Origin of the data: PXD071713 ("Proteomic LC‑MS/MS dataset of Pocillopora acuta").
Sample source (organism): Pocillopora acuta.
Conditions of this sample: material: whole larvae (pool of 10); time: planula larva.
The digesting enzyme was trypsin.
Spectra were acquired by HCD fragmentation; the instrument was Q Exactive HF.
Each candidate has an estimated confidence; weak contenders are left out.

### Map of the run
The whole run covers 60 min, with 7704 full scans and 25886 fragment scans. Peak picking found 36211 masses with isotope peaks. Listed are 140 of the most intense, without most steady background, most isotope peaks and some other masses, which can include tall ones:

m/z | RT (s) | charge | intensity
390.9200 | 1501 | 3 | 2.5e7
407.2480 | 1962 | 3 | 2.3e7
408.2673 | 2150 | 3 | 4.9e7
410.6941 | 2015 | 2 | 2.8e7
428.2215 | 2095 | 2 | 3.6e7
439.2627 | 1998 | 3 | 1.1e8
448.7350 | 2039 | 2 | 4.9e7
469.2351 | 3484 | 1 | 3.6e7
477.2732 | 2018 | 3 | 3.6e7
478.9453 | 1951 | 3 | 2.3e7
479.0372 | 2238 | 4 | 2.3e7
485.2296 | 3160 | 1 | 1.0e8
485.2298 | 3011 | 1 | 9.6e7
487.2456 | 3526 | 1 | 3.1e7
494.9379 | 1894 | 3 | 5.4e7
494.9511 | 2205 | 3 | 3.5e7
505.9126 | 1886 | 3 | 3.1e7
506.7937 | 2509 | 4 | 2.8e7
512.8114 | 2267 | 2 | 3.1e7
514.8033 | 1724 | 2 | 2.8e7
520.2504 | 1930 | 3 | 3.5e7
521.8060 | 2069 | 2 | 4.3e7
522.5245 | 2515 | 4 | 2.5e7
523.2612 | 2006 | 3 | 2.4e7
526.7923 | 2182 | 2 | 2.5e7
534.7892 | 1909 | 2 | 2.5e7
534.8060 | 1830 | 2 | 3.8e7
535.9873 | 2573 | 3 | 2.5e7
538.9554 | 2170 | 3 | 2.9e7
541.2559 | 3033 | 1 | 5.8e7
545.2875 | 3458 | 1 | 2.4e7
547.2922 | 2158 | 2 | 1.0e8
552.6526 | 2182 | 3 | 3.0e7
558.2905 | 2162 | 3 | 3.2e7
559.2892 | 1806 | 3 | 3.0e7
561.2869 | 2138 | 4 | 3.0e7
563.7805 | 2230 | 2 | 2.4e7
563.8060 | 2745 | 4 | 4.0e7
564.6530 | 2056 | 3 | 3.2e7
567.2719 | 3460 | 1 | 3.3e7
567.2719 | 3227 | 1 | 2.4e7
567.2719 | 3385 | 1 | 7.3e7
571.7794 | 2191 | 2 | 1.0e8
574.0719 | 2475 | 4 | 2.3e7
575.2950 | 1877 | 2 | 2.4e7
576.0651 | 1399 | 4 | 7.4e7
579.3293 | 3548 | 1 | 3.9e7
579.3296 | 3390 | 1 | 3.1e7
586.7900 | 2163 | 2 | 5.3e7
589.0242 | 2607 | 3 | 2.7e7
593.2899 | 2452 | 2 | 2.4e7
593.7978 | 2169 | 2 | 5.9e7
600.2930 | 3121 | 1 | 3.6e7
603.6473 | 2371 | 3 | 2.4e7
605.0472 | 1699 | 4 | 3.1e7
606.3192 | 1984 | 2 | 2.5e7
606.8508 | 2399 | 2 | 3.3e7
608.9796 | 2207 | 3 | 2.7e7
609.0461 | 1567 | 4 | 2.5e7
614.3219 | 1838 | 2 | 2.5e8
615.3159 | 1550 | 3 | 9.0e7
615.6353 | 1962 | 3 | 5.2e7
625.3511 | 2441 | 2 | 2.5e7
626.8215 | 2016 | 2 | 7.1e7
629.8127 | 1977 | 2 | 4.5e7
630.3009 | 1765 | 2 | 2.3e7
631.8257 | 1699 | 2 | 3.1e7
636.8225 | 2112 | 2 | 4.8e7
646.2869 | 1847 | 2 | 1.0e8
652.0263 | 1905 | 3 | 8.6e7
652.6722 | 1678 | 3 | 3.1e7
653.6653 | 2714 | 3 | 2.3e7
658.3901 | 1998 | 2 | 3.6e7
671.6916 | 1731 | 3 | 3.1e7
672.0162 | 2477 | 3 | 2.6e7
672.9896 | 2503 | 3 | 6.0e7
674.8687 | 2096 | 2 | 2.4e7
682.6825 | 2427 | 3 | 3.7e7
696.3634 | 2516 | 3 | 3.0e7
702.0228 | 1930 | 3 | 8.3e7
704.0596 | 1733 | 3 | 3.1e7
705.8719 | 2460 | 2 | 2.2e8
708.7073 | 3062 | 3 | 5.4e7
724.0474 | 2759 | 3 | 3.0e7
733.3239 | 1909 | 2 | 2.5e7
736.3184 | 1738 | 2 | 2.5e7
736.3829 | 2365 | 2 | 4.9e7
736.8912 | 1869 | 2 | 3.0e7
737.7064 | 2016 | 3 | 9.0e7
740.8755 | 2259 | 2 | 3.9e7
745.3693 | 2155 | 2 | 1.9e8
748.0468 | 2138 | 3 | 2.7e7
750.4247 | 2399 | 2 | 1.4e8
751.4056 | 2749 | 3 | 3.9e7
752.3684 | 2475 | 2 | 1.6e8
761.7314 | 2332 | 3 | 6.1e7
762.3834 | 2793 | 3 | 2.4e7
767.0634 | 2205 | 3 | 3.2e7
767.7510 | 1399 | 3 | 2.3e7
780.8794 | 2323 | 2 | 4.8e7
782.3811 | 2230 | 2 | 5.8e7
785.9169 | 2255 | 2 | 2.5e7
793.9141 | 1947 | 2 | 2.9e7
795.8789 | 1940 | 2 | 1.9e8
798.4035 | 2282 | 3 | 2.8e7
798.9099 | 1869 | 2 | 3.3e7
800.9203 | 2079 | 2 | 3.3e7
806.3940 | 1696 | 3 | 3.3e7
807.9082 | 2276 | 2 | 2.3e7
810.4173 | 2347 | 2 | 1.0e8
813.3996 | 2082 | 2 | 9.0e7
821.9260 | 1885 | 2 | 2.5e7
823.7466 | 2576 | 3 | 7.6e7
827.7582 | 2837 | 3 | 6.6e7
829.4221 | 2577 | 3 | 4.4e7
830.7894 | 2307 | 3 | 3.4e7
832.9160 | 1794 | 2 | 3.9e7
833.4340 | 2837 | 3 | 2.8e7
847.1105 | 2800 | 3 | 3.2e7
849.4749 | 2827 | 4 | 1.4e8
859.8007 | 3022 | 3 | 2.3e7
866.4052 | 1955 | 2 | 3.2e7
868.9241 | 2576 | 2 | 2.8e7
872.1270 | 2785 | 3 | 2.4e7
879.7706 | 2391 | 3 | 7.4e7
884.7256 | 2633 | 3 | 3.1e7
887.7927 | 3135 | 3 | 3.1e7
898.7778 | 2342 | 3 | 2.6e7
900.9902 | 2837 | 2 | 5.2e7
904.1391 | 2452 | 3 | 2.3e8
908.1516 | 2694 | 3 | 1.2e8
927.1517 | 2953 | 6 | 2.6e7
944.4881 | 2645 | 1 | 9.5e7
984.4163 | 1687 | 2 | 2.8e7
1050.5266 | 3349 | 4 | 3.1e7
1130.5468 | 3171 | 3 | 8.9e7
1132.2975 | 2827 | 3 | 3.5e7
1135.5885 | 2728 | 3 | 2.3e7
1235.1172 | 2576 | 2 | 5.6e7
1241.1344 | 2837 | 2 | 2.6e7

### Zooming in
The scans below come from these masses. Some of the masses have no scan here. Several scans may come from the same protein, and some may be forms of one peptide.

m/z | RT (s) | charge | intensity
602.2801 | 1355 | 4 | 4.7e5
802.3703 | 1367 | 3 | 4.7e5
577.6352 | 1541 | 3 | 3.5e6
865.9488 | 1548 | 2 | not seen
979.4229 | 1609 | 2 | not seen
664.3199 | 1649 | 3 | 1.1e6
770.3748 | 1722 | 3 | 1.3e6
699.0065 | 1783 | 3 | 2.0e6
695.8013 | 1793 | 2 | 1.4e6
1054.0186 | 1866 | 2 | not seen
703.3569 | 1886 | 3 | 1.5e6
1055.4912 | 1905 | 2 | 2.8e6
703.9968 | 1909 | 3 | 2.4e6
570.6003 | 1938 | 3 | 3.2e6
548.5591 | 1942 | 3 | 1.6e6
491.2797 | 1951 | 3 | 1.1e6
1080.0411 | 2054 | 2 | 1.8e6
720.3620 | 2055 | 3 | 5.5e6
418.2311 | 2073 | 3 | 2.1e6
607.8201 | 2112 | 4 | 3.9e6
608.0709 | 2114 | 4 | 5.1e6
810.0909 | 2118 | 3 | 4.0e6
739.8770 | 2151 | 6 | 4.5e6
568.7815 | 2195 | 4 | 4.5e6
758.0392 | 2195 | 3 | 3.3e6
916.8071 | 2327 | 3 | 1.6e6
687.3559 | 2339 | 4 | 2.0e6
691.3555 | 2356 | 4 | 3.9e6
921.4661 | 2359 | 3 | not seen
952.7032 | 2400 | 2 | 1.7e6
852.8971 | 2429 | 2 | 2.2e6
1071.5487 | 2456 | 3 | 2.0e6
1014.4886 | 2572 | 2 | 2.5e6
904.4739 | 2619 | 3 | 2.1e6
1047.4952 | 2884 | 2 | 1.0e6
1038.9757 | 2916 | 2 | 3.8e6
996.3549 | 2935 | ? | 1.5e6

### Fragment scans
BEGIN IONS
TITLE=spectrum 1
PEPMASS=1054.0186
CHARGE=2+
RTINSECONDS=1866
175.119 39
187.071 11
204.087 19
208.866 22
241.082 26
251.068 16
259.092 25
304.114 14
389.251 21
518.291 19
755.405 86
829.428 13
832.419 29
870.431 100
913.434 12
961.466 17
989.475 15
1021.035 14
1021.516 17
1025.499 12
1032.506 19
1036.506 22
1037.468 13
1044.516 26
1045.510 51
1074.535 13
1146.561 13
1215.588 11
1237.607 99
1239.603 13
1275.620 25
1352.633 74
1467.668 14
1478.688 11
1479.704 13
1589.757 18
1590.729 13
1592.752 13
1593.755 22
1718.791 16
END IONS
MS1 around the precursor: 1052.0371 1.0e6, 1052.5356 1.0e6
Best candidate: IQRELDDYIEANEELTR - almost certain
Source protein: Myosin motor domain-containing protein (pdam_00005731, A0A3M6UZZ8, Pocillopora damicornis)
Ion assignments:
* 175.119 = y1+
* 241.082 = internal-EE-H2O
* 259.092 = internal-EE
* 389.251 = y3+
* 518.291 = y4+
* 755.405 = b6+
* 832.419 = y7+
* 870.431 = b7+
* 961.466 = y8+
* 1045.510 = precursor-NH3++
* 1074.535 = y9+
* 1237.607 = y10+
* 1275.620 = b10+
* 1352.633 = y11+
* 1467.668 = y12+
* 1589.757 = b13+
* 1718.791 = b14+

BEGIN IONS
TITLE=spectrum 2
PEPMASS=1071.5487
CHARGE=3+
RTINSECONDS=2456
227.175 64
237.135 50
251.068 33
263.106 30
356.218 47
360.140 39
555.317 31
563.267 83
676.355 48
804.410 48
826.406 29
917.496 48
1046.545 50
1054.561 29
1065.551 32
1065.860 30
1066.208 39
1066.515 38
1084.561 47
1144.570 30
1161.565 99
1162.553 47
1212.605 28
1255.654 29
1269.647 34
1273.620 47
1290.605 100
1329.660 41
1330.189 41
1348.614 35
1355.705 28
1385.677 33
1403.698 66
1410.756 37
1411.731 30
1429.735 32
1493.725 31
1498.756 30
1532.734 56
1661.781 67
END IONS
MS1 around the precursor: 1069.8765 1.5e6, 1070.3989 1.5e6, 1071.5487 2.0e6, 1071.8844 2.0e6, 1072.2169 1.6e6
Best candidate: LLEAQLEEKKQQIEELEDELQITEDAK - almost certain
Source protein: Myosin motor domain-containing protein (pdam_00005731, A0A3M6UZZ8, Pocillopora damicornis)
Ion assignments:
* 227.175 = b2+
* 356.218 = b3+
* 555.317 = b5+
* 563.267 = y5+
* 676.355 = y6+
* 804.410 = y7+
* 917.496 = y8+
* 1046.545 = y9+
* 1065.551 = precursor-H2O+++
* 1065.860 = precursor-NH3+++
* 1161.565 = y10+
* 1290.605 = y11+
* 1329.660 = y22++
* 1385.677 = y12-H2O+
* 1403.698 = y12+
* 1493.725 = y25++
* 1532.734 = y13+
* 1661.781 = y14+

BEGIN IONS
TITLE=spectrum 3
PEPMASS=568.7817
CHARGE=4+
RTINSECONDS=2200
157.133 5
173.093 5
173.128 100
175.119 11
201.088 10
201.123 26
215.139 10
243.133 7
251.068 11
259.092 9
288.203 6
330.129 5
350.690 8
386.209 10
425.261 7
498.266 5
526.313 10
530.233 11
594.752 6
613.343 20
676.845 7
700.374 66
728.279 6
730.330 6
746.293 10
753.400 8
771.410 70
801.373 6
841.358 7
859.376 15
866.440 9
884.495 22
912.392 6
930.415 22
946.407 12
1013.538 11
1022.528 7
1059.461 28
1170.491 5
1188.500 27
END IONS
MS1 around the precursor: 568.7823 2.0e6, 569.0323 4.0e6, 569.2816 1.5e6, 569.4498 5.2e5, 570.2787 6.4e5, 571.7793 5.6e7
Best candidate: SLESERDELAEELASSTHLR - almost certain
Source protein: Myosin motor domain-containing protein (pdam_00005731, A0A3M6UZZ8, Pocillopora damicornis)
Ion assignments:
* 173.093 = internal-AE-CO
* 173.128 = a2+
* 175.119 = y1+
* 201.088 = internal-AE
* 201.123 = b2+
* 215.139 = internal-LE-CO
* 243.133 = internal-LE
* 259.092 = internal-EE
* 288.203 = y2+
* 330.129 = internal-AEE
* 350.690 = y6++
* 386.209 = y7++
* 425.261 = y3+
* 498.266 = y9-H2O++
* 526.313 = y4+
* 613.343 = y5+
* 700.374 = y6+
* 753.400 = y7-H2O+
* 771.410 = y7+
* 884.495 = y8+
* 946.407 = b8+
* 1013.538 = y9+

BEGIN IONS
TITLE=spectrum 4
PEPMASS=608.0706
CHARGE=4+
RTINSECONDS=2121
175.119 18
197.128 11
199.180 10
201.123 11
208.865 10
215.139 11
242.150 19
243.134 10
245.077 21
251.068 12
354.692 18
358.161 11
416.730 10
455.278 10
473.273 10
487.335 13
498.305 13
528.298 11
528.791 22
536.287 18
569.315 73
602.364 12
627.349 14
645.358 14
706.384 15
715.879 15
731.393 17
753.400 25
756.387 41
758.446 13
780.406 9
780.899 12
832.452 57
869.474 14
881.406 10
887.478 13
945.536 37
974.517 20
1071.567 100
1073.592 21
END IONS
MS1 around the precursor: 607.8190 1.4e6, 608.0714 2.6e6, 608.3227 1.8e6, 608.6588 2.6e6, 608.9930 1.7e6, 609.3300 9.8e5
Best candidate: KQQIEELEDELQITEDAKLR at M+1 - almost certain
Source protein: Myosin motor domain-containing protein (pdam_00005731, A0A3M6UZZ8, Pocillopora damicornis)
Ion assignments:
* 175.119 = y1+
* 197.128 = internal-IT-H2O
* 215.139 = internal-IT
* 242.150 = internal-QI
* 243.134 = internal-IE
* 245.077 = internal-ED
* 358.161 = internal-LED
* 416.730 = y7++
* 473.273 = y8++
* 487.335 = y4+
* 498.305 = b4+
* 528.298 = y9-H2O++
* 528.791 = y9-NH3++
* 602.364 = y5+
* 627.349 = b5+
* 715.879 = y12++
* 756.387 = b6+
* 780.406 = y13++
* 832.452 = y7+
* 869.474 = b7+
* 945.536 = y8+
* 1073.592 = y9+

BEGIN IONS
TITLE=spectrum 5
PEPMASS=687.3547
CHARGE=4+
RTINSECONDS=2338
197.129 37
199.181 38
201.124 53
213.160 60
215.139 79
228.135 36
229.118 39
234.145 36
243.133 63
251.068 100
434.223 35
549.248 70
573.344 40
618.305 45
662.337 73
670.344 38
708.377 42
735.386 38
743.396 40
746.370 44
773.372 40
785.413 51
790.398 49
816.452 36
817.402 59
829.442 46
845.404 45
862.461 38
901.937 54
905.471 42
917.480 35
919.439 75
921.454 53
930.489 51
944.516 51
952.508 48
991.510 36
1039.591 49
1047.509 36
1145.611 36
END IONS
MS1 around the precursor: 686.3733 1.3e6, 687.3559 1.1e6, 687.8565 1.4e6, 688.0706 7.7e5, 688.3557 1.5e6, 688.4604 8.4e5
Best candidate: NRM[Oxidation]TVQALENKLATLQEQLDAESK - almost certain
Source protein: Myosin motor domain-containing protein (pdam_00005731, A0A3M6UZZ8, Pocillopora damicornis)
Ion assignments:
* 234.145 = y2+
* 434.223 = y4+
* 549.248 = y5+
* 618.305 = b5+
* 662.337 = y6+
* 743.396 = b13++
* 746.370 = b6+
* 773.372 = y7-NH3+
* 785.413 = b14-NH3++
* 790.398 = y7+
* 817.402 = b7+
* 919.439 = y8+
* 930.489 = b8+
* 1047.509 = y9+

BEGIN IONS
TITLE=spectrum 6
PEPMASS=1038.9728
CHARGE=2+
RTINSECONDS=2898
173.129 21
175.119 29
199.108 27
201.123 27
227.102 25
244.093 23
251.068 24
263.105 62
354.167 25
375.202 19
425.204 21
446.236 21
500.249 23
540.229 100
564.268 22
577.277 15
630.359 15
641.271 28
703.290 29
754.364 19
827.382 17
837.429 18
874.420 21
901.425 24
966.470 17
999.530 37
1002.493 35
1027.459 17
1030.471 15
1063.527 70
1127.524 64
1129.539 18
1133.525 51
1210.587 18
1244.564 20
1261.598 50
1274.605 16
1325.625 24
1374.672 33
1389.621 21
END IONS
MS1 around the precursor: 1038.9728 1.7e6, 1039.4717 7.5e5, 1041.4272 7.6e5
Best candidate: [Gln->pyro-Glu]-QLEADYLQMQEDLAAAER - highly likely
Source protein: Myosin motor domain-containing protein (pdam_00005731, A0A3M6UZZ8, Pocillopora damicornis)
Ion assignments:
* 175.119 = y1+
* 354.167 = b3+
* 375.202 = y3+
* 425.204 = b4+
* 446.236 = y4+
* 500.249 = y5-NH3+
* 540.229 = b5+
* 630.359 = y6+
* 703.290 = b6+
* 874.420 = y8+
* 1002.493 = y9+
* 1030.471 = precursor-NH3++
* 1133.525 = y10+
* 1244.564 = y11-NH3+
* 1261.598 = y11+
* 1374.672 = y12+

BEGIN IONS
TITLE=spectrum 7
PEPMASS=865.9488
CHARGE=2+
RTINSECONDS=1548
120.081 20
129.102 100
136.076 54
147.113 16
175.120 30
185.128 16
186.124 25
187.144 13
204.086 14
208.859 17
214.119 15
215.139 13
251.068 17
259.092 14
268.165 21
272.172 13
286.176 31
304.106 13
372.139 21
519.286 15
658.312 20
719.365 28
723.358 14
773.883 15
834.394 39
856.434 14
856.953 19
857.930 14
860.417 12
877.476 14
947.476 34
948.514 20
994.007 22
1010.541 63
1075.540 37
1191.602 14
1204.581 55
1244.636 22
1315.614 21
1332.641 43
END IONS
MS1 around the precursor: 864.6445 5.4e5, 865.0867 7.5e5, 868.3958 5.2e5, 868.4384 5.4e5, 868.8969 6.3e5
Best candidate: LATLQEQLDAESKER - almost certain
Source protein: Myosin motor domain-containing protein (pdam_00005731, A0A3M6UZZ8, Pocillopora damicornis)
Ion assignments:
* 175.120 = y1+
* 185.128 = b2+
* 187.144 = internal-TL-CO
* 215.139 = internal-TL
* 268.165 = b3-H2O+
* 286.176 = b3+
* 519.286 = y4+
* 658.312 = y11-NH3++
* 719.365 = y6+
* 723.358 = y12++
* 773.883 = y13++
* 834.394 = y7+
* 856.953 = precursor-H2O++
* 947.476 = y8+
* 1075.540 = y9+
* 1204.581 = y10+
* 1315.614 = y11-NH3+
* 1332.641 = y11+

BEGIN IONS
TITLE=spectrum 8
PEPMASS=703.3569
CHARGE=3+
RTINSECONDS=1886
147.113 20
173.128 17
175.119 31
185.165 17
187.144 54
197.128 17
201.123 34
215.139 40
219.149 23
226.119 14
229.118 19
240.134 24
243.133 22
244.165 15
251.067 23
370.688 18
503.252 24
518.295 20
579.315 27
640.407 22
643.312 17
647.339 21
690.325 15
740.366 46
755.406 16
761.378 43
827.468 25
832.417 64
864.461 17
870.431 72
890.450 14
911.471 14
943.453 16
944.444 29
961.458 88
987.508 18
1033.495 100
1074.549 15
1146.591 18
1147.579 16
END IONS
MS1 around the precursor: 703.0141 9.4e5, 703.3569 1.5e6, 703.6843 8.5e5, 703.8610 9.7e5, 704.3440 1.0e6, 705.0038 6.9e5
Best candidate: IQRELDDYIEANEELTR at M+1 - highly likely
Source protein: Myosin motor domain-containing protein (pdam_00005731, A0A3M6UZZ8, Pocillopora damicornis)
Ion assignments:
* 175.119 = y1+
* 187.144 = internal-LT-CO
* 197.128 = internal-LT-H2O
* 201.123 = internal-LD-CO
* 215.139 = internal-LT
* 229.118 = internal-LD
* 243.133 = internal-EL
* 518.295 = y4+
* 647.339 = y5+
* 755.406 = b6+
* 761.378 = y6+
* 832.417 = y7+
* 870.431 = b7+
* 943.453 = y8-H2O+
* 961.458 = y8+
* 1033.495 = b8+
* 1074.549 = y9+

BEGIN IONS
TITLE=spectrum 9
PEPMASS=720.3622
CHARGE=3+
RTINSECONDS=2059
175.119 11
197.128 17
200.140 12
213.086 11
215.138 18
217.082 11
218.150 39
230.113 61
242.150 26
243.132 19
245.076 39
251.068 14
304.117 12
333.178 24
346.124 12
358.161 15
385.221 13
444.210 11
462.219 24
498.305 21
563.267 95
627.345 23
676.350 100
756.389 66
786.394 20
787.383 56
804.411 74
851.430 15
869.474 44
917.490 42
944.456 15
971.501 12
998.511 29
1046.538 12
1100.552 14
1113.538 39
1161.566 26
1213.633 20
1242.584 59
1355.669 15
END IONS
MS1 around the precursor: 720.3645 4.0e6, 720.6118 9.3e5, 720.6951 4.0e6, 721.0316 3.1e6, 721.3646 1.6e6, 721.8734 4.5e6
Relative to scan 2, the neutral mass is about 1053.56 Da lighter. Shared peaks include that scan's y5+, y6+, y7+, y8+, y9+ and y10+.
Best candidate: KQQIEELEDELQITEDAK - almost certain
Source protein: Myosin motor domain-containing protein (pdam_00005731, A0A3M6UZZ8, Pocillopora damicornis)
Ion assignments:
* 197.128 = internal-IT-H2O
* 200.140 = y2-H2O+
* 215.138 = internal-IT
* 217.082 = internal-ED-CO
* 218.150 = y2+
* 242.150 = internal-QI
* 243.132 = internal-IE
* 245.076 = internal-ED
* 333.178 = y3+
* 346.124 = internal-TED
* 358.161 = internal-LED
* 385.221 = b3+
* 444.210 = y4-H2O+
* 462.219 = y4+
* 498.305 = b4+
* 563.267 = y5+
* 627.345 = b5+
* 676.350 = y6+
* 756.389 = b6+
* 786.394 = y7-H2O+
* 787.383 = y7-NH3+
* 804.411 = y7+
* 869.474 = b7+
* 917.490 = y8+
* 998.511 = b8+
* 1046.538 = y9+
* 1113.538 = b9+
* 1161.566 = y10+
* 1242.584 = b10+
* 1355.669 = b11+

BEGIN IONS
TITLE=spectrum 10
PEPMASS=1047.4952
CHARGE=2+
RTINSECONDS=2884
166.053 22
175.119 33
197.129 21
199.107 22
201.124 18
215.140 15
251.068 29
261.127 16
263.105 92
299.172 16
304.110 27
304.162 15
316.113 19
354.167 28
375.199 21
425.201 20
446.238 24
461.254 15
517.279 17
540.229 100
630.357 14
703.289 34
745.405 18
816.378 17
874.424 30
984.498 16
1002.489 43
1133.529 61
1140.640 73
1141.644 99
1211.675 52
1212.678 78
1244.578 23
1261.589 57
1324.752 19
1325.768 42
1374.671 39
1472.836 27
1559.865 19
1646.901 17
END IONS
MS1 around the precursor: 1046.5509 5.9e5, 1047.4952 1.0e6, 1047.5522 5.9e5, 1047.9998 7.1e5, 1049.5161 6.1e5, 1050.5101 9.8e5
Against scan 6, this peptide measures about 17.04 Da heavier. The peaks in common include scan 6's y3+, y4+, y6+, y8+, y9+, y10+, y11+ and y12+.
Best candidate: QLEADYLQMQEDLAAAER - almost certain
Source protein: Myosin motor domain-containing protein (pdam_00005731, A0A3M6UZZ8, Pocillopora damicornis)
Ion assignments:
* 175.119 = y1+
* 304.162 = y2+
* 316.113 = internal-EAD
* 354.167 = b3-NH3+
* 375.199 = y3+
* 425.201 = b4-NH3+
* 446.238 = y4+
* 517.279 = y5+
* 540.229 = b5-NH3+
* 630.357 = y6+
* 703.289 = b6-NH3+
* 816.378 = b7-NH3+
* 874.424 = y8+
* 1002.489 = y9+
* 1133.529 = y10+
* 1261.589 = y11+
* 1374.671 = y12+

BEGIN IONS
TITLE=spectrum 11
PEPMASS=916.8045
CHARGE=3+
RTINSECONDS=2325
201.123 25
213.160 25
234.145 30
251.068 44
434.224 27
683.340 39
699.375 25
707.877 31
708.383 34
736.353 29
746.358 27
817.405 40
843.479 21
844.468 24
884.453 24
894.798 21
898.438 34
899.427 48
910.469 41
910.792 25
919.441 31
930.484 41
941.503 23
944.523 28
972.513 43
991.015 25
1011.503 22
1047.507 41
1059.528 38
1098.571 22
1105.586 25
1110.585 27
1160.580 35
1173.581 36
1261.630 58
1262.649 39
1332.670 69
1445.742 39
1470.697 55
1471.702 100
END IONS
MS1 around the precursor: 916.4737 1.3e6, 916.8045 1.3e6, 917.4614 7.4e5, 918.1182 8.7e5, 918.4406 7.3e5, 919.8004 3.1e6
Best candidate: NRM[Oxidation]TVQALENKLATLQEQLDAESK at M+2 - almost certain
Source protein: Myosin motor domain-containing protein (pdam_00005731, A0A3M6UZZ8, Pocillopora damicornis)
Ion assignments:
* 201.123 = internal-TV
* 234.145 = y2+
* 434.224 = y4+
* 699.375 = b12-NH3++
* 707.877 = b12++
* 708.383 = b12++ M+1
* 746.358 = b6+
* 817.405 = b7+
* 910.469 = precursor-NH3+++
* 919.441 = y8+
* 930.484 = b8+
* 1047.507 = y9+
* 1059.528 = b9+
* 1105.586 = y20-H2O++
* 1160.580 = y10+
* 1173.581 = b10+
* 1261.630 = y11+
* 1332.670 = y12+
* 1445.742 = y13+

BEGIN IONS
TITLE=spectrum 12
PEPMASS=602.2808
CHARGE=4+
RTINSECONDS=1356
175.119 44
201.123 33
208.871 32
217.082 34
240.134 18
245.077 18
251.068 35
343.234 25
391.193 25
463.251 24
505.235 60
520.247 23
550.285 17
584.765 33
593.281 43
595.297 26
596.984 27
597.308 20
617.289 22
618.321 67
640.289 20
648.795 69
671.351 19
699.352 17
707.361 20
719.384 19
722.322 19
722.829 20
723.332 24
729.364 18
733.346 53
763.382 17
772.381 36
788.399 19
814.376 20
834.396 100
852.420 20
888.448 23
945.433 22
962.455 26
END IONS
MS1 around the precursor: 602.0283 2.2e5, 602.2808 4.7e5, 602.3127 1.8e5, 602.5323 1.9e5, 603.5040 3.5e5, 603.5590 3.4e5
Best candidate: YKRANM[Oxidation]QMEQFQTDLNSER at M+1 - about even; or YKRANMQM[Oxidation]EQFQTDLNSER at M+1 - about even
Source protein: Myosin motor domain-containing protein (pdam_00005731, A0A3M6UZZ8, Pocillopora damicornis)
Ion assignments for the leading candidate:
* 175.119 = y1+
* 217.082 = internal-TD
* 391.193 = y3+
* 505.235 = y4+
* 520.247 = b8++
* 584.765 = b9++
* 618.321 = y5+
* 648.795 = b10++
* 722.322 = b11++
* 722.829 = b11++ M+1
* 723.332 = b11++ M+2
* 733.346 = y6+
* 834.396 = y7+
* 945.433 = y8-NH3+
* 962.455 = y8+

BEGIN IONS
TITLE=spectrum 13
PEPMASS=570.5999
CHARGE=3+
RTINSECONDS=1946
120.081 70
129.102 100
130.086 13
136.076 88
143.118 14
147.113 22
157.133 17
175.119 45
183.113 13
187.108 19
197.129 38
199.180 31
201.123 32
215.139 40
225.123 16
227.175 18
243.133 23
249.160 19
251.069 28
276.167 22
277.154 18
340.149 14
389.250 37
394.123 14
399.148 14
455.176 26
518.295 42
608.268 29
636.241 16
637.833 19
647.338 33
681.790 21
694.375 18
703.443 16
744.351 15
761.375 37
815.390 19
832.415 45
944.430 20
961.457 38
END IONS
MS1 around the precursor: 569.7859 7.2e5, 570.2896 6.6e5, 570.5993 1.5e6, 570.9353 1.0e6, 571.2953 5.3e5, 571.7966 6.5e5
Relative to scan 1, this peptide measures about 397.24 Da lighter. Shared peaks include that scan's y1+, y3+, y4+, y7+ and y8+.
Best candidate: ELDDYIEANEELTR - almost certain
Source protein: Myosin motor domain-containing protein (pdam_00005731, A0A3M6UZZ8, Pocillopora damicornis)
Ion assignments:
* 136.076 = immonium Y
* 175.119 = y1+
* 215.139 = a2+
* 225.123 = b2-H2O+
* 243.133 = b2+
* 249.160 = internal-YI-CO
* 276.167 = y2+
* 277.154 = internal-YI
* 340.149 = b3-H2O+
* 389.250 = y3+
* 394.123 = internal-DDY
* 455.176 = b4-H2O+
* 518.295 = y4+
* 647.338 = y5+
* 744.351 = y6-NH3+
* 761.375 = y6+
* 815.390 = y7-NH3+
* 832.415 = y7+
* 944.430 = y8-NH3+
* 961.457 = y8+

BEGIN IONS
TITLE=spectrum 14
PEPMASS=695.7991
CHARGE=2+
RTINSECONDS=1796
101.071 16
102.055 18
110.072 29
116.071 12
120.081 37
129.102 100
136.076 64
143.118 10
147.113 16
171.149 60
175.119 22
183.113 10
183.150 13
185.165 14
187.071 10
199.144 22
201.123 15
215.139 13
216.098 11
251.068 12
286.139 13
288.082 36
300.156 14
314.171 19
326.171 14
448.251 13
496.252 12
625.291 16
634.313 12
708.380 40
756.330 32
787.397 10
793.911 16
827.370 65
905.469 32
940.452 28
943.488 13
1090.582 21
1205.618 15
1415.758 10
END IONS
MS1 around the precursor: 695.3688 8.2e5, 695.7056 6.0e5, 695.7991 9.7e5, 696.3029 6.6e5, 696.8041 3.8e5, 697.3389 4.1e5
Best candidate: DGDYLAMEYTGR - almost certain
Source protein: peptidylprolyl isomerase (pdam_00016920, A0A3M6UKZ7, Pocillopora damicornis)
Ion assignments:
* 102.055 = immonium E
* 136.076 = immonium Y
* 175.119 = y1+
* 288.082 = b3+
* 496.252 = y4+
* 625.291 = y5+
* 756.330 = y6+
* 827.370 = y7+
* 940.452 = y8+

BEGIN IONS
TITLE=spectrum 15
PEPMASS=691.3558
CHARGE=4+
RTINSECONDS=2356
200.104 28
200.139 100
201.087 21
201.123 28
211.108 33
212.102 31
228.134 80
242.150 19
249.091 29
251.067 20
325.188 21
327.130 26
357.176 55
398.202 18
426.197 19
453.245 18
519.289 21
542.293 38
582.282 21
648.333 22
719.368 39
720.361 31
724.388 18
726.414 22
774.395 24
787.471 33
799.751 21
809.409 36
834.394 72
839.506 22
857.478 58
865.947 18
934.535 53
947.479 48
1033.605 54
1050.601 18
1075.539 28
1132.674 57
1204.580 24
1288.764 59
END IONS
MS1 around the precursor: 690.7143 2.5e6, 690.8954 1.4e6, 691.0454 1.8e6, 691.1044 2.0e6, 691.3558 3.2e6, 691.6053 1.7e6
Best candidate: M[Oxidation]TVQALENKLATLQEQLDAESKER at M+1 - more likely than not; or M[Oxidation]TVQALEN[Deamidated]KLATLQEQLDAESKER - less likely
Source protein: Myosin motor domain-containing protein (pdam_00005731, A0A3M6UZZ8, Pocillopora damicornis)
Ion assignments for the leading candidate:
* 249.091 = b2+
* 357.176 = internal-LEN
* 519.289 = y4+
* 648.333 = y5+
* 719.368 = y6+
* 809.409 = y14++
* 834.394 = y7+
* 865.947 = y15++
* 947.479 = y8+
* 1075.539 = y9+
* 1204.580 = y10+

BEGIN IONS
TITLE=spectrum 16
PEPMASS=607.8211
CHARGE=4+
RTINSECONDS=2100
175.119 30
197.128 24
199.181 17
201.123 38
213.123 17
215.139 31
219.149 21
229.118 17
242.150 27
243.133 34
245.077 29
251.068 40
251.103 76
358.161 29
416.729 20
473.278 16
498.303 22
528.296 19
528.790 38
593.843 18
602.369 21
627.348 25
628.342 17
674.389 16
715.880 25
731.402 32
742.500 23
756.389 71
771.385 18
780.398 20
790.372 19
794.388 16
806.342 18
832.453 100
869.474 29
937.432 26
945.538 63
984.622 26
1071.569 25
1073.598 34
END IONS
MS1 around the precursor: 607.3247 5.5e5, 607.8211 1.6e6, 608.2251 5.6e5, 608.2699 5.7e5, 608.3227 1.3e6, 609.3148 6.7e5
Against scan 9, this peptide measures about 269.19 Da heavier. Recurring here: scan 9's b4+, b5+, b6+ and b7+. Moved by the same mass: scan 9's y3+ to 602.369 (y5+ here), y4+ to 731.402 (y6+ here), y5+ to 832.453 (y7+ here), y6+ to 945.538 (y8+ here), y7+ to 1073.598 (y9+ here).
Best candidate: KQQIEELEDELQITEDAKLR - almost certain
Source protein: Myosin motor domain-containing protein (pdam_00005731, A0A3M6UZZ8, Pocillopora damicornis)
Ion assignments:
* 175.119 = y1+
* 197.128 = internal-IT-H2O
* 215.139 = internal-IT
* 242.150 = internal-QI
* 243.133 = internal-IE
* 245.077 = internal-ED
* 358.161 = internal-LED
* 416.729 = y7++
* 473.278 = y8++
* 498.303 = b4+
* 528.296 = y9-H2O++
* 528.790 = y9-NH3++
* 593.843 = y10++
* 602.369 = y5+
* 627.348 = b5+
* 715.880 = y12++
* 731.402 = y6+
* 756.389 = b6+
* 771.385 = y13-H2O++
* 780.398 = y13++
* 832.453 = y7+
* 869.474 = b7+
* 945.538 = y8+
* 1073.598 = y9+

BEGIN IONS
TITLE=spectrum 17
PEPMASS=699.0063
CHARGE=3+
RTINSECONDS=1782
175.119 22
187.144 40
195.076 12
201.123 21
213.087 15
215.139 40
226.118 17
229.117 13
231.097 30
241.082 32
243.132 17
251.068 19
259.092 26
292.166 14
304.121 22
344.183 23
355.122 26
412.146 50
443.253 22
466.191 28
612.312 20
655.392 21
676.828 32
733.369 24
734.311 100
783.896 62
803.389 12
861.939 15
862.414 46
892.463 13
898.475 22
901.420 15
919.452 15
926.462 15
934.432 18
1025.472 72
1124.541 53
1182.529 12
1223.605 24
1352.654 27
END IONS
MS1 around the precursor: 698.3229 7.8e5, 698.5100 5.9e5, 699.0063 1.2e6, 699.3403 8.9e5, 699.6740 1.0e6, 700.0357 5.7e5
Best candidate: EENGVTIEVVYKPEECTR - highly likely
Source protein: peptidylprolyl isomerase (pdam_00016920, A0A3M6UKZ7, Pocillopora damicornis)
Ion assignments:
* 175.119 = y1+
* 187.144 = internal-TI-CO
* 201.123 = internal-VT
* 215.139 = internal-TI
* 229.117 = internal-EV
* 231.097 = a2+
* 241.082 = b2-H2O+
* 243.132 = internal-IE
* 259.092 = b2+
* 292.166 = internal-YK
* 344.183 = internal-TIE
* 355.122 = b3-H2O+
* 412.146 = b4-H2O+
* 443.253 = internal-VTIE
* 612.312 = y10++
* 676.828 = y11++
* 733.369 = y12++
* 734.311 = y6+
* 783.896 = y13++
* 861.939 = y15++
* 862.414 = y7+
* 901.420 = b16-H2O++
* 1025.472 = y8+
* 1124.541 = y9+
* 1223.605 = y10+
* 1352.654 = y11+

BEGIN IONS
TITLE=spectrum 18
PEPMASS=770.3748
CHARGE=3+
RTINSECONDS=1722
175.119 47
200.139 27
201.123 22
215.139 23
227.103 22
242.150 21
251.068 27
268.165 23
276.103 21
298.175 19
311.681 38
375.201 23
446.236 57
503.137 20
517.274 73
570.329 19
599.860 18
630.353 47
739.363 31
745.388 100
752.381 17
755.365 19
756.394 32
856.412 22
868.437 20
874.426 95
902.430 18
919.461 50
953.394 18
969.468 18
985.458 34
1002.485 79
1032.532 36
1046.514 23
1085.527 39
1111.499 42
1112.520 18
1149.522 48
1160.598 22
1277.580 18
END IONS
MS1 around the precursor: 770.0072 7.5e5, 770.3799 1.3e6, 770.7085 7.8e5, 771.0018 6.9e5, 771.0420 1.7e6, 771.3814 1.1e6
Against scan 10, this peptide measures about 215.13 Da heavier. Shared peaks include scan 10's y1+, y3+, y4+, y5+, y6+, y8+ and y9+.
Best candidate: AKQLEADYLQM[Oxidation]QEDLAAAER - almost certain
Source protein: Myosin motor domain-containing protein (pdam_00005731, A0A3M6UZZ8, Pocillopora damicornis)
Ion assignments:
* 175.119 = y1+
* 200.139 = b2+
* 242.150 = internal-QL
* 276.103 = internal-QM[Oxidation]
* 375.201 = y3+
* 446.236 = y4+
* 517.274 = y5+
* 570.329 = b5+
* 630.353 = y6+
* 739.363 = b7-NH3+
* 745.388 = y7+
* 756.394 = b7+
* 856.412 = y8-H2O+
* 874.426 = y8+
* 902.430 = b8-NH3+
* 919.461 = b8+
* 985.458 = y9-NH3+
* 1002.485 = y9+
* 1032.532 = b9+
* 1085.527 = y10-CH4SO+
* 1149.522 = y10+
* 1160.598 = b10+
* 1277.580 = y11+

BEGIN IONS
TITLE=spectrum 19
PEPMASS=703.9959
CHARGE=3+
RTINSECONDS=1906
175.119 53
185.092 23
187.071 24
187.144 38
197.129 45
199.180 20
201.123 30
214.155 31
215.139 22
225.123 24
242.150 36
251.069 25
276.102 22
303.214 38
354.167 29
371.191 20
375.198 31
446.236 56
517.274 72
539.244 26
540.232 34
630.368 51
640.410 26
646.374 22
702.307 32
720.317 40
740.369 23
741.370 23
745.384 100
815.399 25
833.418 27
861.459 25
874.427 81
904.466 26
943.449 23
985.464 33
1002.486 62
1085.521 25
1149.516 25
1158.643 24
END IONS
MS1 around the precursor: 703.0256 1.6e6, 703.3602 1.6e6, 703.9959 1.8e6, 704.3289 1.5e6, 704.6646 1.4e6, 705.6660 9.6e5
Against scan 10, the neutral mass is about 15.99 Da heavier. Shared peaks include scan 10's y1+, y3+, y4+, y5+, y8+ and y9+. Moved by the same mass: that scan's y10+ to 1149.516.
Best candidate: QLEADYLQM[Oxidation]QEDLAAAER - almost certain
Source protein: Myosin motor domain-containing protein (pdam_00005731, A0A3M6UZZ8, Pocillopora damicornis)
Ion assignments:
* 175.119 = y1+
* 187.071 = internal-AD
* 214.155 = a2+
* 225.123 = b2-NH3+
* 242.150 = b2+
* 276.102 = internal-QM[Oxidation]
* 354.167 = b3-NH3+
* 371.191 = b3+
* 375.198 = y3+
* 446.236 = y4+
* 517.274 = y5+
* 539.244 = b5-H2O+
* 540.232 = b5-NH3+
* 702.307 = b6-H2O+
* 720.317 = b6+
* 745.384 = y7+
* 815.399 = b7-H2O+
* 874.427 = y8+
* 943.449 = b8-H2O+
* 985.464 = y9-NH3+
* 1002.486 = y9+
* 1085.521 = y10-CH4SO+
* 1149.516 = y10+

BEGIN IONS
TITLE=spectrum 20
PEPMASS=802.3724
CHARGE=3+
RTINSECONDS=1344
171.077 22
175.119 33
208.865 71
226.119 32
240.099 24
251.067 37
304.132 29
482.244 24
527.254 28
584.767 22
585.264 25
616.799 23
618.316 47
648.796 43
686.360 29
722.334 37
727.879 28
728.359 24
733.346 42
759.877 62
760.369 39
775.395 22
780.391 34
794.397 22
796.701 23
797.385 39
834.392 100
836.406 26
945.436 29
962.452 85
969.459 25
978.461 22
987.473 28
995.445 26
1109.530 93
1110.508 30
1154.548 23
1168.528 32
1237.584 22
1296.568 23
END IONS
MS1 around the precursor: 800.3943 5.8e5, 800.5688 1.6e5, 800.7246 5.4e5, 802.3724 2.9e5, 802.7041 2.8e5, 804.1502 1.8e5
Best candidate: YKRANM[Oxidation]QMEQFQTDLNSER - more likely than not; or YKRANMQM[Oxidation]EQFQTDLNSER - less likely
Source protein: Myosin motor domain-containing protein (pdam_00005731, A0A3M6UZZ8, Pocillopora damicornis)
Ion assignments for the leading candidate:
* 175.119 = y1+
* 584.767 = b9++
* 585.264 = b9++ M+1
* 618.316 = y5+
* 648.796 = b10++
* 722.334 = b11++
* 733.346 = y6+
* 780.391 = b6+
* 796.701 = precursor-NH3+++
* 834.392 = y7+
* 945.436 = y8-NH3+
* 962.452 = y8+
* 1109.530 = y9+
* 1168.528 = b9+
* 1237.584 = y10+
* 1296.568 = b10+

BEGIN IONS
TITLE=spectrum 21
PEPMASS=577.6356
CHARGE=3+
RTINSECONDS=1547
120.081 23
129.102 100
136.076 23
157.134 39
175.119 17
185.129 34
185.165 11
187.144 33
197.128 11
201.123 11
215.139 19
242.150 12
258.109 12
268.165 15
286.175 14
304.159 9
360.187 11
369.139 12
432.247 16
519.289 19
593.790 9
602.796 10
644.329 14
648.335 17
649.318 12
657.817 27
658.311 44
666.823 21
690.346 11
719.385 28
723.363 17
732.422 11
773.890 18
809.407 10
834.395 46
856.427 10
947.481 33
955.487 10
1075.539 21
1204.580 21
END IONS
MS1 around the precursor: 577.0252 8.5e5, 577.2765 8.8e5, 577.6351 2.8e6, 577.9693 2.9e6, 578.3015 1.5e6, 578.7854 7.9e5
Same neutral mass as scan 7, at another charge and at about the same time. Shared peaks include scan 7's y1+, y4+, y7+, y8+, y9+, y10+, y12++ and y13++.
Best candidate: LATLQEQLDAESKER - almost certain
Source protein: Myosin motor domain-containing protein (pdam_00005731, A0A3M6UZZ8, Pocillopora damicornis)
Ion assignments:
* 157.134 = a2+
* 175.119 = y1+
* 185.129 = b2+
* 187.144 = internal-TL-CO
* 197.128 = internal-TL-H2O
* 215.139 = internal-TL
* 242.150 = internal-LQ
* 258.109 = internal-QE
* 268.165 = b3-H2O+
* 286.175 = b3+
* 304.159 = y2+
* 360.187 = y6++
* 519.289 = y4+
* 593.790 = y10-H2O++
* 602.796 = y10++
* 648.335 = y5+
* 657.817 = y11-H2O++
* 658.311 = y11-NH3++
* 666.823 = y11++
* 723.363 = y12++
* 773.890 = y13++
* 809.407 = y14++
* 834.395 = y7+
* 947.481 = y8+
* 1075.539 = y9+
* 1204.580 = y10+

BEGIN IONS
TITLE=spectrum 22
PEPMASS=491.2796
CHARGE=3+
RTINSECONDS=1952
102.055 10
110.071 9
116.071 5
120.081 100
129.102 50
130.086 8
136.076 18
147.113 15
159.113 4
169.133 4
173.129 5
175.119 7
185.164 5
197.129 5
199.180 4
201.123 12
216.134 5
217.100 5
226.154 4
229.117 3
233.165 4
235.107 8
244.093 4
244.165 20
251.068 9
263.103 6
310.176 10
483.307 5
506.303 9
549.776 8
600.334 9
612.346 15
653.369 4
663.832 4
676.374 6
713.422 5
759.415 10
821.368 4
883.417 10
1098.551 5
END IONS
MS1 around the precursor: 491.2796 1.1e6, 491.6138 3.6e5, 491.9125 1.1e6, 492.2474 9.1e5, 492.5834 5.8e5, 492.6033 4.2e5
Best candidate: LRGGVEFIDQIPK - almost certain
Source protein: Luciferin 4-monooxygenase (pdam_00002888, A0A3M6U8R7, Pocillopora damicornis)
Ion assignments:
* 102.055 = immonium E
* 120.081 = immonium F
* 129.102 = y1-H2O+
* 130.086 = y1-NH3+
* 147.113 = y1+
* 201.123 = internal-VE-CO
* 226.154 = y2-H2O+
* 229.117 = internal-VE
* 244.093 = internal-DQ
* 244.165 = y2+
* 483.307 = b5+
* 549.776 = b10-NH3++
* 600.334 = y5+
* 612.346 = b6+
* 713.422 = y6+
* 759.415 = b7+
* 1098.551 = b10-NH3+

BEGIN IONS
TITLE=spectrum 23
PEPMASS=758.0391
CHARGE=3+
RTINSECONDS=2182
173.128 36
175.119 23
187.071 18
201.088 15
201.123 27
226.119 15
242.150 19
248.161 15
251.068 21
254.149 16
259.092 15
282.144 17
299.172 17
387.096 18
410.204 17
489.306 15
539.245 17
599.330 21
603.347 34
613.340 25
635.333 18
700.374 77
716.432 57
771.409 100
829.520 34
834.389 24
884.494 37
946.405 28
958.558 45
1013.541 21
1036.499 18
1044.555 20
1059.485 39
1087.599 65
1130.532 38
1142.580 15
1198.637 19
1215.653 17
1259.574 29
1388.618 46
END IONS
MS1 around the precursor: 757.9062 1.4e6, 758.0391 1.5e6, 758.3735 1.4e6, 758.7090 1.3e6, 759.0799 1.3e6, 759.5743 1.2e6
The same neutral mass as scan 3, in a different charge state and at about the same time. Shared peaks include scan 3's b2+, b8+, y1+, y5+, y6+, y7+, y8+ and y9+.
Best candidate: SLESERDELAEELASSTHLR - almost certain
Source protein: Myosin motor domain-containing protein (pdam_00005731, A0A3M6UZZ8, Pocillopora damicornis)
Ion assignments:
* 173.128 = a2+
* 175.119 = y1+
* 201.088 = internal-AE
* 201.123 = b2+
* 259.092 = internal-EE
* 613.340 = y5+
* 700.374 = y6+
* 771.409 = y7+
* 884.494 = y8+
* 946.405 = b8+
* 1013.541 = y9+
* 1036.499 = y18++
* 1059.485 = b9+
* 1130.532 = b10+
* 1142.580 = y10+
* 1259.574 = b11+
* 1388.618 = b12+

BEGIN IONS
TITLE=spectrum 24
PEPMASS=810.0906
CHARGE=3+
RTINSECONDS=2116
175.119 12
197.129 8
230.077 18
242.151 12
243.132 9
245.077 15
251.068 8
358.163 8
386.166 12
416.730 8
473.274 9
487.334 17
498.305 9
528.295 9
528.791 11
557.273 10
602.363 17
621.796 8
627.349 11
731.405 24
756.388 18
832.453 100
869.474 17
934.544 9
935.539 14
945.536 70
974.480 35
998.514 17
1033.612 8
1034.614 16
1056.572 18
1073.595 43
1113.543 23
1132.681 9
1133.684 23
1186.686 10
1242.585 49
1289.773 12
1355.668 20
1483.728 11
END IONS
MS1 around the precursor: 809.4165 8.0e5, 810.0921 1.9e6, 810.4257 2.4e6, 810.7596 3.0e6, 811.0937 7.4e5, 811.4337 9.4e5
The same neutral mass as scan 16, at another charge and at about the same time. The peaks in common include scan 16's y1+, y5+, y6+, y7+, y7++, y8+, y8++ and y9+.
Best candidate: KQQIEELEDELQITEDAKLR - almost certain
Source protein: Myosin motor domain-containing protein (pdam_00005731, A0A3M6UZZ8, Pocillopora damicornis)
Ion assignments:
* 175.119 = y1+
* 242.151 = internal-QI
* 243.132 = internal-IE
* 245.077 = internal-ED
* 358.163 = internal-LED
* 416.730 = y7++
* 473.274 = y8++
* 487.334 = y4+
* 498.305 = b4+
* 528.295 = y9-H2O++
* 528.791 = y9-NH3++
* 557.273 = b9++
* 602.363 = y5+
* 621.796 = b10++
* 627.349 = b5+
* 731.405 = y6+
* 756.388 = b6+
* 832.453 = y7+
* 869.474 = b7+
* 945.536 = y8+
* 998.514 = b8+
* 1056.572 = y9-NH3+
* 1073.595 = y9+
* 1113.543 = b9+
* 1186.686 = y10+
* 1242.585 = b10+
* 1355.668 = b11+
* 1483.728 = b12+

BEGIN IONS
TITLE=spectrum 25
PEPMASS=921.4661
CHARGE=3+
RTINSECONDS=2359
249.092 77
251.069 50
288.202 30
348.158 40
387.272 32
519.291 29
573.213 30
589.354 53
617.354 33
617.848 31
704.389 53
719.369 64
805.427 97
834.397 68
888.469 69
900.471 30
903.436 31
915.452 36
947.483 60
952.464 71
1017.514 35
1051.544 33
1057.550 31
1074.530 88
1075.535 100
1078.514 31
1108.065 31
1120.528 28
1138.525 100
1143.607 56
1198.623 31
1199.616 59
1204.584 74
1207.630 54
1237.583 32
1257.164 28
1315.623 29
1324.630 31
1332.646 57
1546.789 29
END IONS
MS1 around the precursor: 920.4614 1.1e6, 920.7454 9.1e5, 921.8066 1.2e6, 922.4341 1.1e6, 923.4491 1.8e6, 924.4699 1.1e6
Best candidate: M[Oxidation]TVQALENKLATLQEQLDAESKER at M+1 - highly likely
Source protein: Myosin motor domain-containing protein (pdam_00005731, A0A3M6UZZ8, Pocillopora damicornis)
Ion assignments:
* 249.092 = b2+
* 348.158 = b3+
* 519.291 = y4+
* 719.369 = y6+
* 805.427 = y21+++
* 834.397 = y7+
* 903.436 = b8+
* 947.483 = y8+
* 1051.544 = y18++
* 1057.550 = b19++
* 1075.535 = y9+
* 1143.607 = y20++
* 1198.623 = b11-NH3+
* 1204.584 = y10+
* 1207.630 = y21++
* 1257.164 = y22++
* 1315.623 = y11-NH3+
* 1332.646 = y11+
* 1546.789 = y13+

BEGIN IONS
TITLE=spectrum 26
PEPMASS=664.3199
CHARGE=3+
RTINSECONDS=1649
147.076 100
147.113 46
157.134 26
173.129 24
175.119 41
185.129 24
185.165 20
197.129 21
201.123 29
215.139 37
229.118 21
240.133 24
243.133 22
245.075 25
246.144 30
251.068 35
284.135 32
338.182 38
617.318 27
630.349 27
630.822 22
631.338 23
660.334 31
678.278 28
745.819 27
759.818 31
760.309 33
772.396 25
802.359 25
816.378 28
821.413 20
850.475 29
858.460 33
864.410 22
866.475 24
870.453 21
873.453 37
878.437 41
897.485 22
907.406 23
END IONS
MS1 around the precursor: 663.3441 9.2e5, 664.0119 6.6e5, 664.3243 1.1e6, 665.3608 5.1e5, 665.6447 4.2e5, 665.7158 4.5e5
Best candidate: TKDGDYLAMEYTGRLEK at M+1 - about even; or HGGDNGDKTTPAM[Oxidation]GYILVQ at M+1 - less likely
Source protein: peptidylprolyl isomerase (pdam_00016920, A0A3M6UKZ7, Pocillopora damicornis), if the peptide is right
Ion assignments for the leading candidate:
* 147.113 = y1+
* 864.410 = b8+
* 866.475 = y7+

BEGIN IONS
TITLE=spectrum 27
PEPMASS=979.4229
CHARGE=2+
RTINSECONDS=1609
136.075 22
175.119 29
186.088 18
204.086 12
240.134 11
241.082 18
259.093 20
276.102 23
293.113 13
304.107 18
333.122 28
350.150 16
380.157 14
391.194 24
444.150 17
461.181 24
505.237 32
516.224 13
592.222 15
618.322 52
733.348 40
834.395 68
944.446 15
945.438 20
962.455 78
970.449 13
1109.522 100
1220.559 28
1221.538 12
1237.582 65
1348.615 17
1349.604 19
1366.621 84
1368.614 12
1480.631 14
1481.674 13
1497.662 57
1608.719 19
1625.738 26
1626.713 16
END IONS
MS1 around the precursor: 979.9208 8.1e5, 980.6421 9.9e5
Best candidate: ANM[Oxidation]QMEQFQTDLNSER - almost certain
Source protein: Myosin motor domain-containing protein (pdam_00005731, A0A3M6UZZ8, Pocillopora damicornis)
Ion assignments:
* 175.119 = y1+
* 186.088 = b2+
* 276.102 = internal-M[Oxidation]Q
* 333.122 = b3+
* 391.194 = y3+
* 461.181 = b4+
* 505.237 = y4+
* 592.222 = b5+
* 618.322 = y5+
* 733.348 = y6+
* 834.395 = y7+
* 944.446 = y8-H2O+
* 962.455 = y8+
* 1109.522 = y9+
* 1220.559 = y10-NH3+
* 1237.582 = y10+
* 1348.615 = y11-H2O+
* 1349.604 = y11-NH3+
* 1366.621 = y11+
* 1480.631 = y12-NH3+
* 1497.662 = y12+

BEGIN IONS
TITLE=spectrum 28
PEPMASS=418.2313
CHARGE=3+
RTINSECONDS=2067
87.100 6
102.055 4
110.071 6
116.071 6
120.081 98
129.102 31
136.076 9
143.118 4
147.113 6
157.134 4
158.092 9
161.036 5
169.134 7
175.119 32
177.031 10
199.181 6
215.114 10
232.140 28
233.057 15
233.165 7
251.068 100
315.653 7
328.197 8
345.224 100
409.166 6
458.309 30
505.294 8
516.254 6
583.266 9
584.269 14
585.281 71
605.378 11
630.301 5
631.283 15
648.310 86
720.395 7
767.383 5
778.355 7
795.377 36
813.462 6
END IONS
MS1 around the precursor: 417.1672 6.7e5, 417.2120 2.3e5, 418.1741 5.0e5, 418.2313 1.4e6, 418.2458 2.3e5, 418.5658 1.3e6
Best candidate: QRTFDFILGR - almost certain
Source protein: peptidylprolyl isomerase (pdam_00016920, A0A3M6UKZ7, Pocillopora damicornis)
Ion assignments:
* 120.081 = immonium F
* 158.092 = y1-NH3+
* 175.119 = y1+
* 215.114 = y2-NH3+
* 232.140 = y2+
* 315.653 = b5-H2O++
* 328.197 = y3-NH3+
* 345.224 = y3+
* 458.309 = y4+
* 516.254 = b4-NH3+
* 605.378 = y5+
* 630.301 = b5-H2O+
* 631.283 = b5-NH3+
* 648.310 = b5+
* 767.383 = a6+
* 778.355 = b6-NH3+
* 795.377 = b6+

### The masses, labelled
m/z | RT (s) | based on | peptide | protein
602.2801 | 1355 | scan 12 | YKRANM[Oxidation]QMEQFQTDLNSER at M+1 (site uncertain) | Myosin motor domain-containing protein (A0A3M6UZZ8)
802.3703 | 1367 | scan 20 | YKRANM[Oxidation]QMEQFQTDLNSER (site uncertain) | Myosin motor domain-containing protein (A0A3M6UZZ8)
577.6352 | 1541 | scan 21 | LATLQEQLDAESKER | Myosin motor domain-containing protein (A0A3M6UZZ8)
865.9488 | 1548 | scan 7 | LATLQEQLDAESKER | Myosin motor domain-containing protein (A0A3M6UZZ8)
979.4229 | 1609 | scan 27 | ANM[Oxidation]QMEQFQTDLNSER | Myosin motor domain-containing protein (A0A3M6UZZ8)
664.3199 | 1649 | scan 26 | TKDGDYLAMEYTGRLEK at M+1 (uncertain) | peptidylprolyl isomerase (A0A3M6UKZ7), if the peptide is right
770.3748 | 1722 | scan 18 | AKQLEADYLQM[Oxidation]QEDLAAAER | Myosin motor domain-containing protein (A0A3M6UZZ8)
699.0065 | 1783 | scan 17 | EENGVTIEVVYKPEECTR | peptidylprolyl isomerase (A0A3M6UKZ7)
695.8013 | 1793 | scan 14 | DGDYLAMEYTGR | peptidylprolyl isomerase (A0A3M6UKZ7)
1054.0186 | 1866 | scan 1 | IQRELDDYIEANEELTR | Myosin motor domain-containing protein (A0A3M6UZZ8)
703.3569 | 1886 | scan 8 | IQRELDDYIEANEELTR at M+1 | Myosin motor domain-containing protein (A0A3M6UZZ8)
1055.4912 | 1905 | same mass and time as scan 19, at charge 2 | QLEADYLQM[Oxidation]QEDLAAAER | Myosin motor domain-containing protein (A0A3M6UZZ8)
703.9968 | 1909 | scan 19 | QLEADYLQM[Oxidation]QEDLAAAER | Myosin motor domain-containing protein (A0A3M6UZZ8)
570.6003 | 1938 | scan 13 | ELDDYIEANEELTR | Myosin motor domain-containing protein (A0A3M6UZZ8)
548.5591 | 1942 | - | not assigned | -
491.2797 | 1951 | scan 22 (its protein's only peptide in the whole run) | LRGGVEFIDQIPK | Luciferin 4-monooxygenase (A0A3M6U8R7) (rests on one peptide)
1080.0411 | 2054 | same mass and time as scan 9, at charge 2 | KQQIEELEDELQITEDAK | Myosin motor domain-containing protein (A0A3M6UZZ8)
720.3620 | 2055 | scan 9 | KQQIEELEDELQITEDAK | Myosin motor domain-containing protein (A0A3M6UZZ8)
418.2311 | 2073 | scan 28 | QRTFDFILGR | peptidylprolyl isomerase (A0A3M6UKZ7)
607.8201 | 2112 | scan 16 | KQQIEELEDELQITEDAKLR | Myosin motor domain-containing protein (A0A3M6UZZ8)
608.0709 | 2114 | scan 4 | KQQIEELEDELQITEDAKLR at M+1 | Myosin motor domain-containing protein (A0A3M6UZZ8)
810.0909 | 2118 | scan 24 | KQQIEELEDELQITEDAKLR | Myosin motor domain-containing protein (A0A3M6UZZ8)
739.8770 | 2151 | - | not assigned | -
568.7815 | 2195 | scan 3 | SLESERDELAEELASSTHLR | Myosin motor domain-containing protein (A0A3M6UZZ8)
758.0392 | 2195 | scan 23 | SLESERDELAEELASSTHLR | Myosin motor domain-containing protein (A0A3M6UZZ8)
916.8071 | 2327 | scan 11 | NRM[Oxidation]TVQALENKLATLQEQLDAESK at M+2 | Myosin motor domain-containing protein (A0A3M6UZZ8)
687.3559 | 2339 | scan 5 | NRM[Oxidation]TVQALENKLATLQEQLDAESK | Myosin motor domain-containing protein (A0A3M6UZZ8)
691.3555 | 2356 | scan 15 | M[Oxidation]TVQALENKLATLQEQLDAESKER at M+1 (uncertain) | Myosin motor domain-containing protein (A0A3M6UZZ8)
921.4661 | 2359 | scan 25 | M[Oxidation]TVQALENKLATLQEQLDAESKER at M+1 | Myosin motor domain-containing protein (A0A3M6UZZ8)
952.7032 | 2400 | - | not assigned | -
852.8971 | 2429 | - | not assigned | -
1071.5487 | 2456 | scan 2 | LLEAQLEEKKQQIEELEDELQITEDAK | Myosin motor domain-containing protein (A0A3M6UZZ8)
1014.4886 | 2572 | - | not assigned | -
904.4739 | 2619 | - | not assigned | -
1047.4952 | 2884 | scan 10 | QLEADYLQMQEDLAAAER | Myosin motor domain-containing protein (A0A3M6UZZ8)
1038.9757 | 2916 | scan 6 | [Gln->pyro-Glu]-QLEADYLQMQEDLAAAER | Myosin motor domain-containing protein (A0A3M6UZZ8)
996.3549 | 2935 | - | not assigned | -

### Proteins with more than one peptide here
- Scans 1, 2, 3, 4, 5, 6, 7, 8, 9, 10, 11, 12, 13, 15, 16, 18, 19, 20, 21, 23, 24, 25 and 27: 13 peptides of Myosin motor domain-containing protein (pdam_00005731, A0A3M6UZZ8, Pocillopora damicornis). These scans cover residues 1540-1568, 1686-1705, 1709-1728, 1763-1781, 1816-1841 and 1907-1923 of its 1976 residues.
- Scans 14, 17 and 28: 3 peptides of peptidylprolyl isomerase (pdam_00016920, A0A3M6UKZ7, Pocillopora damicornis). These scans cover residues 24-41, 45-56 and 71-80 of its 217 residues. Scan 26 may belong here too.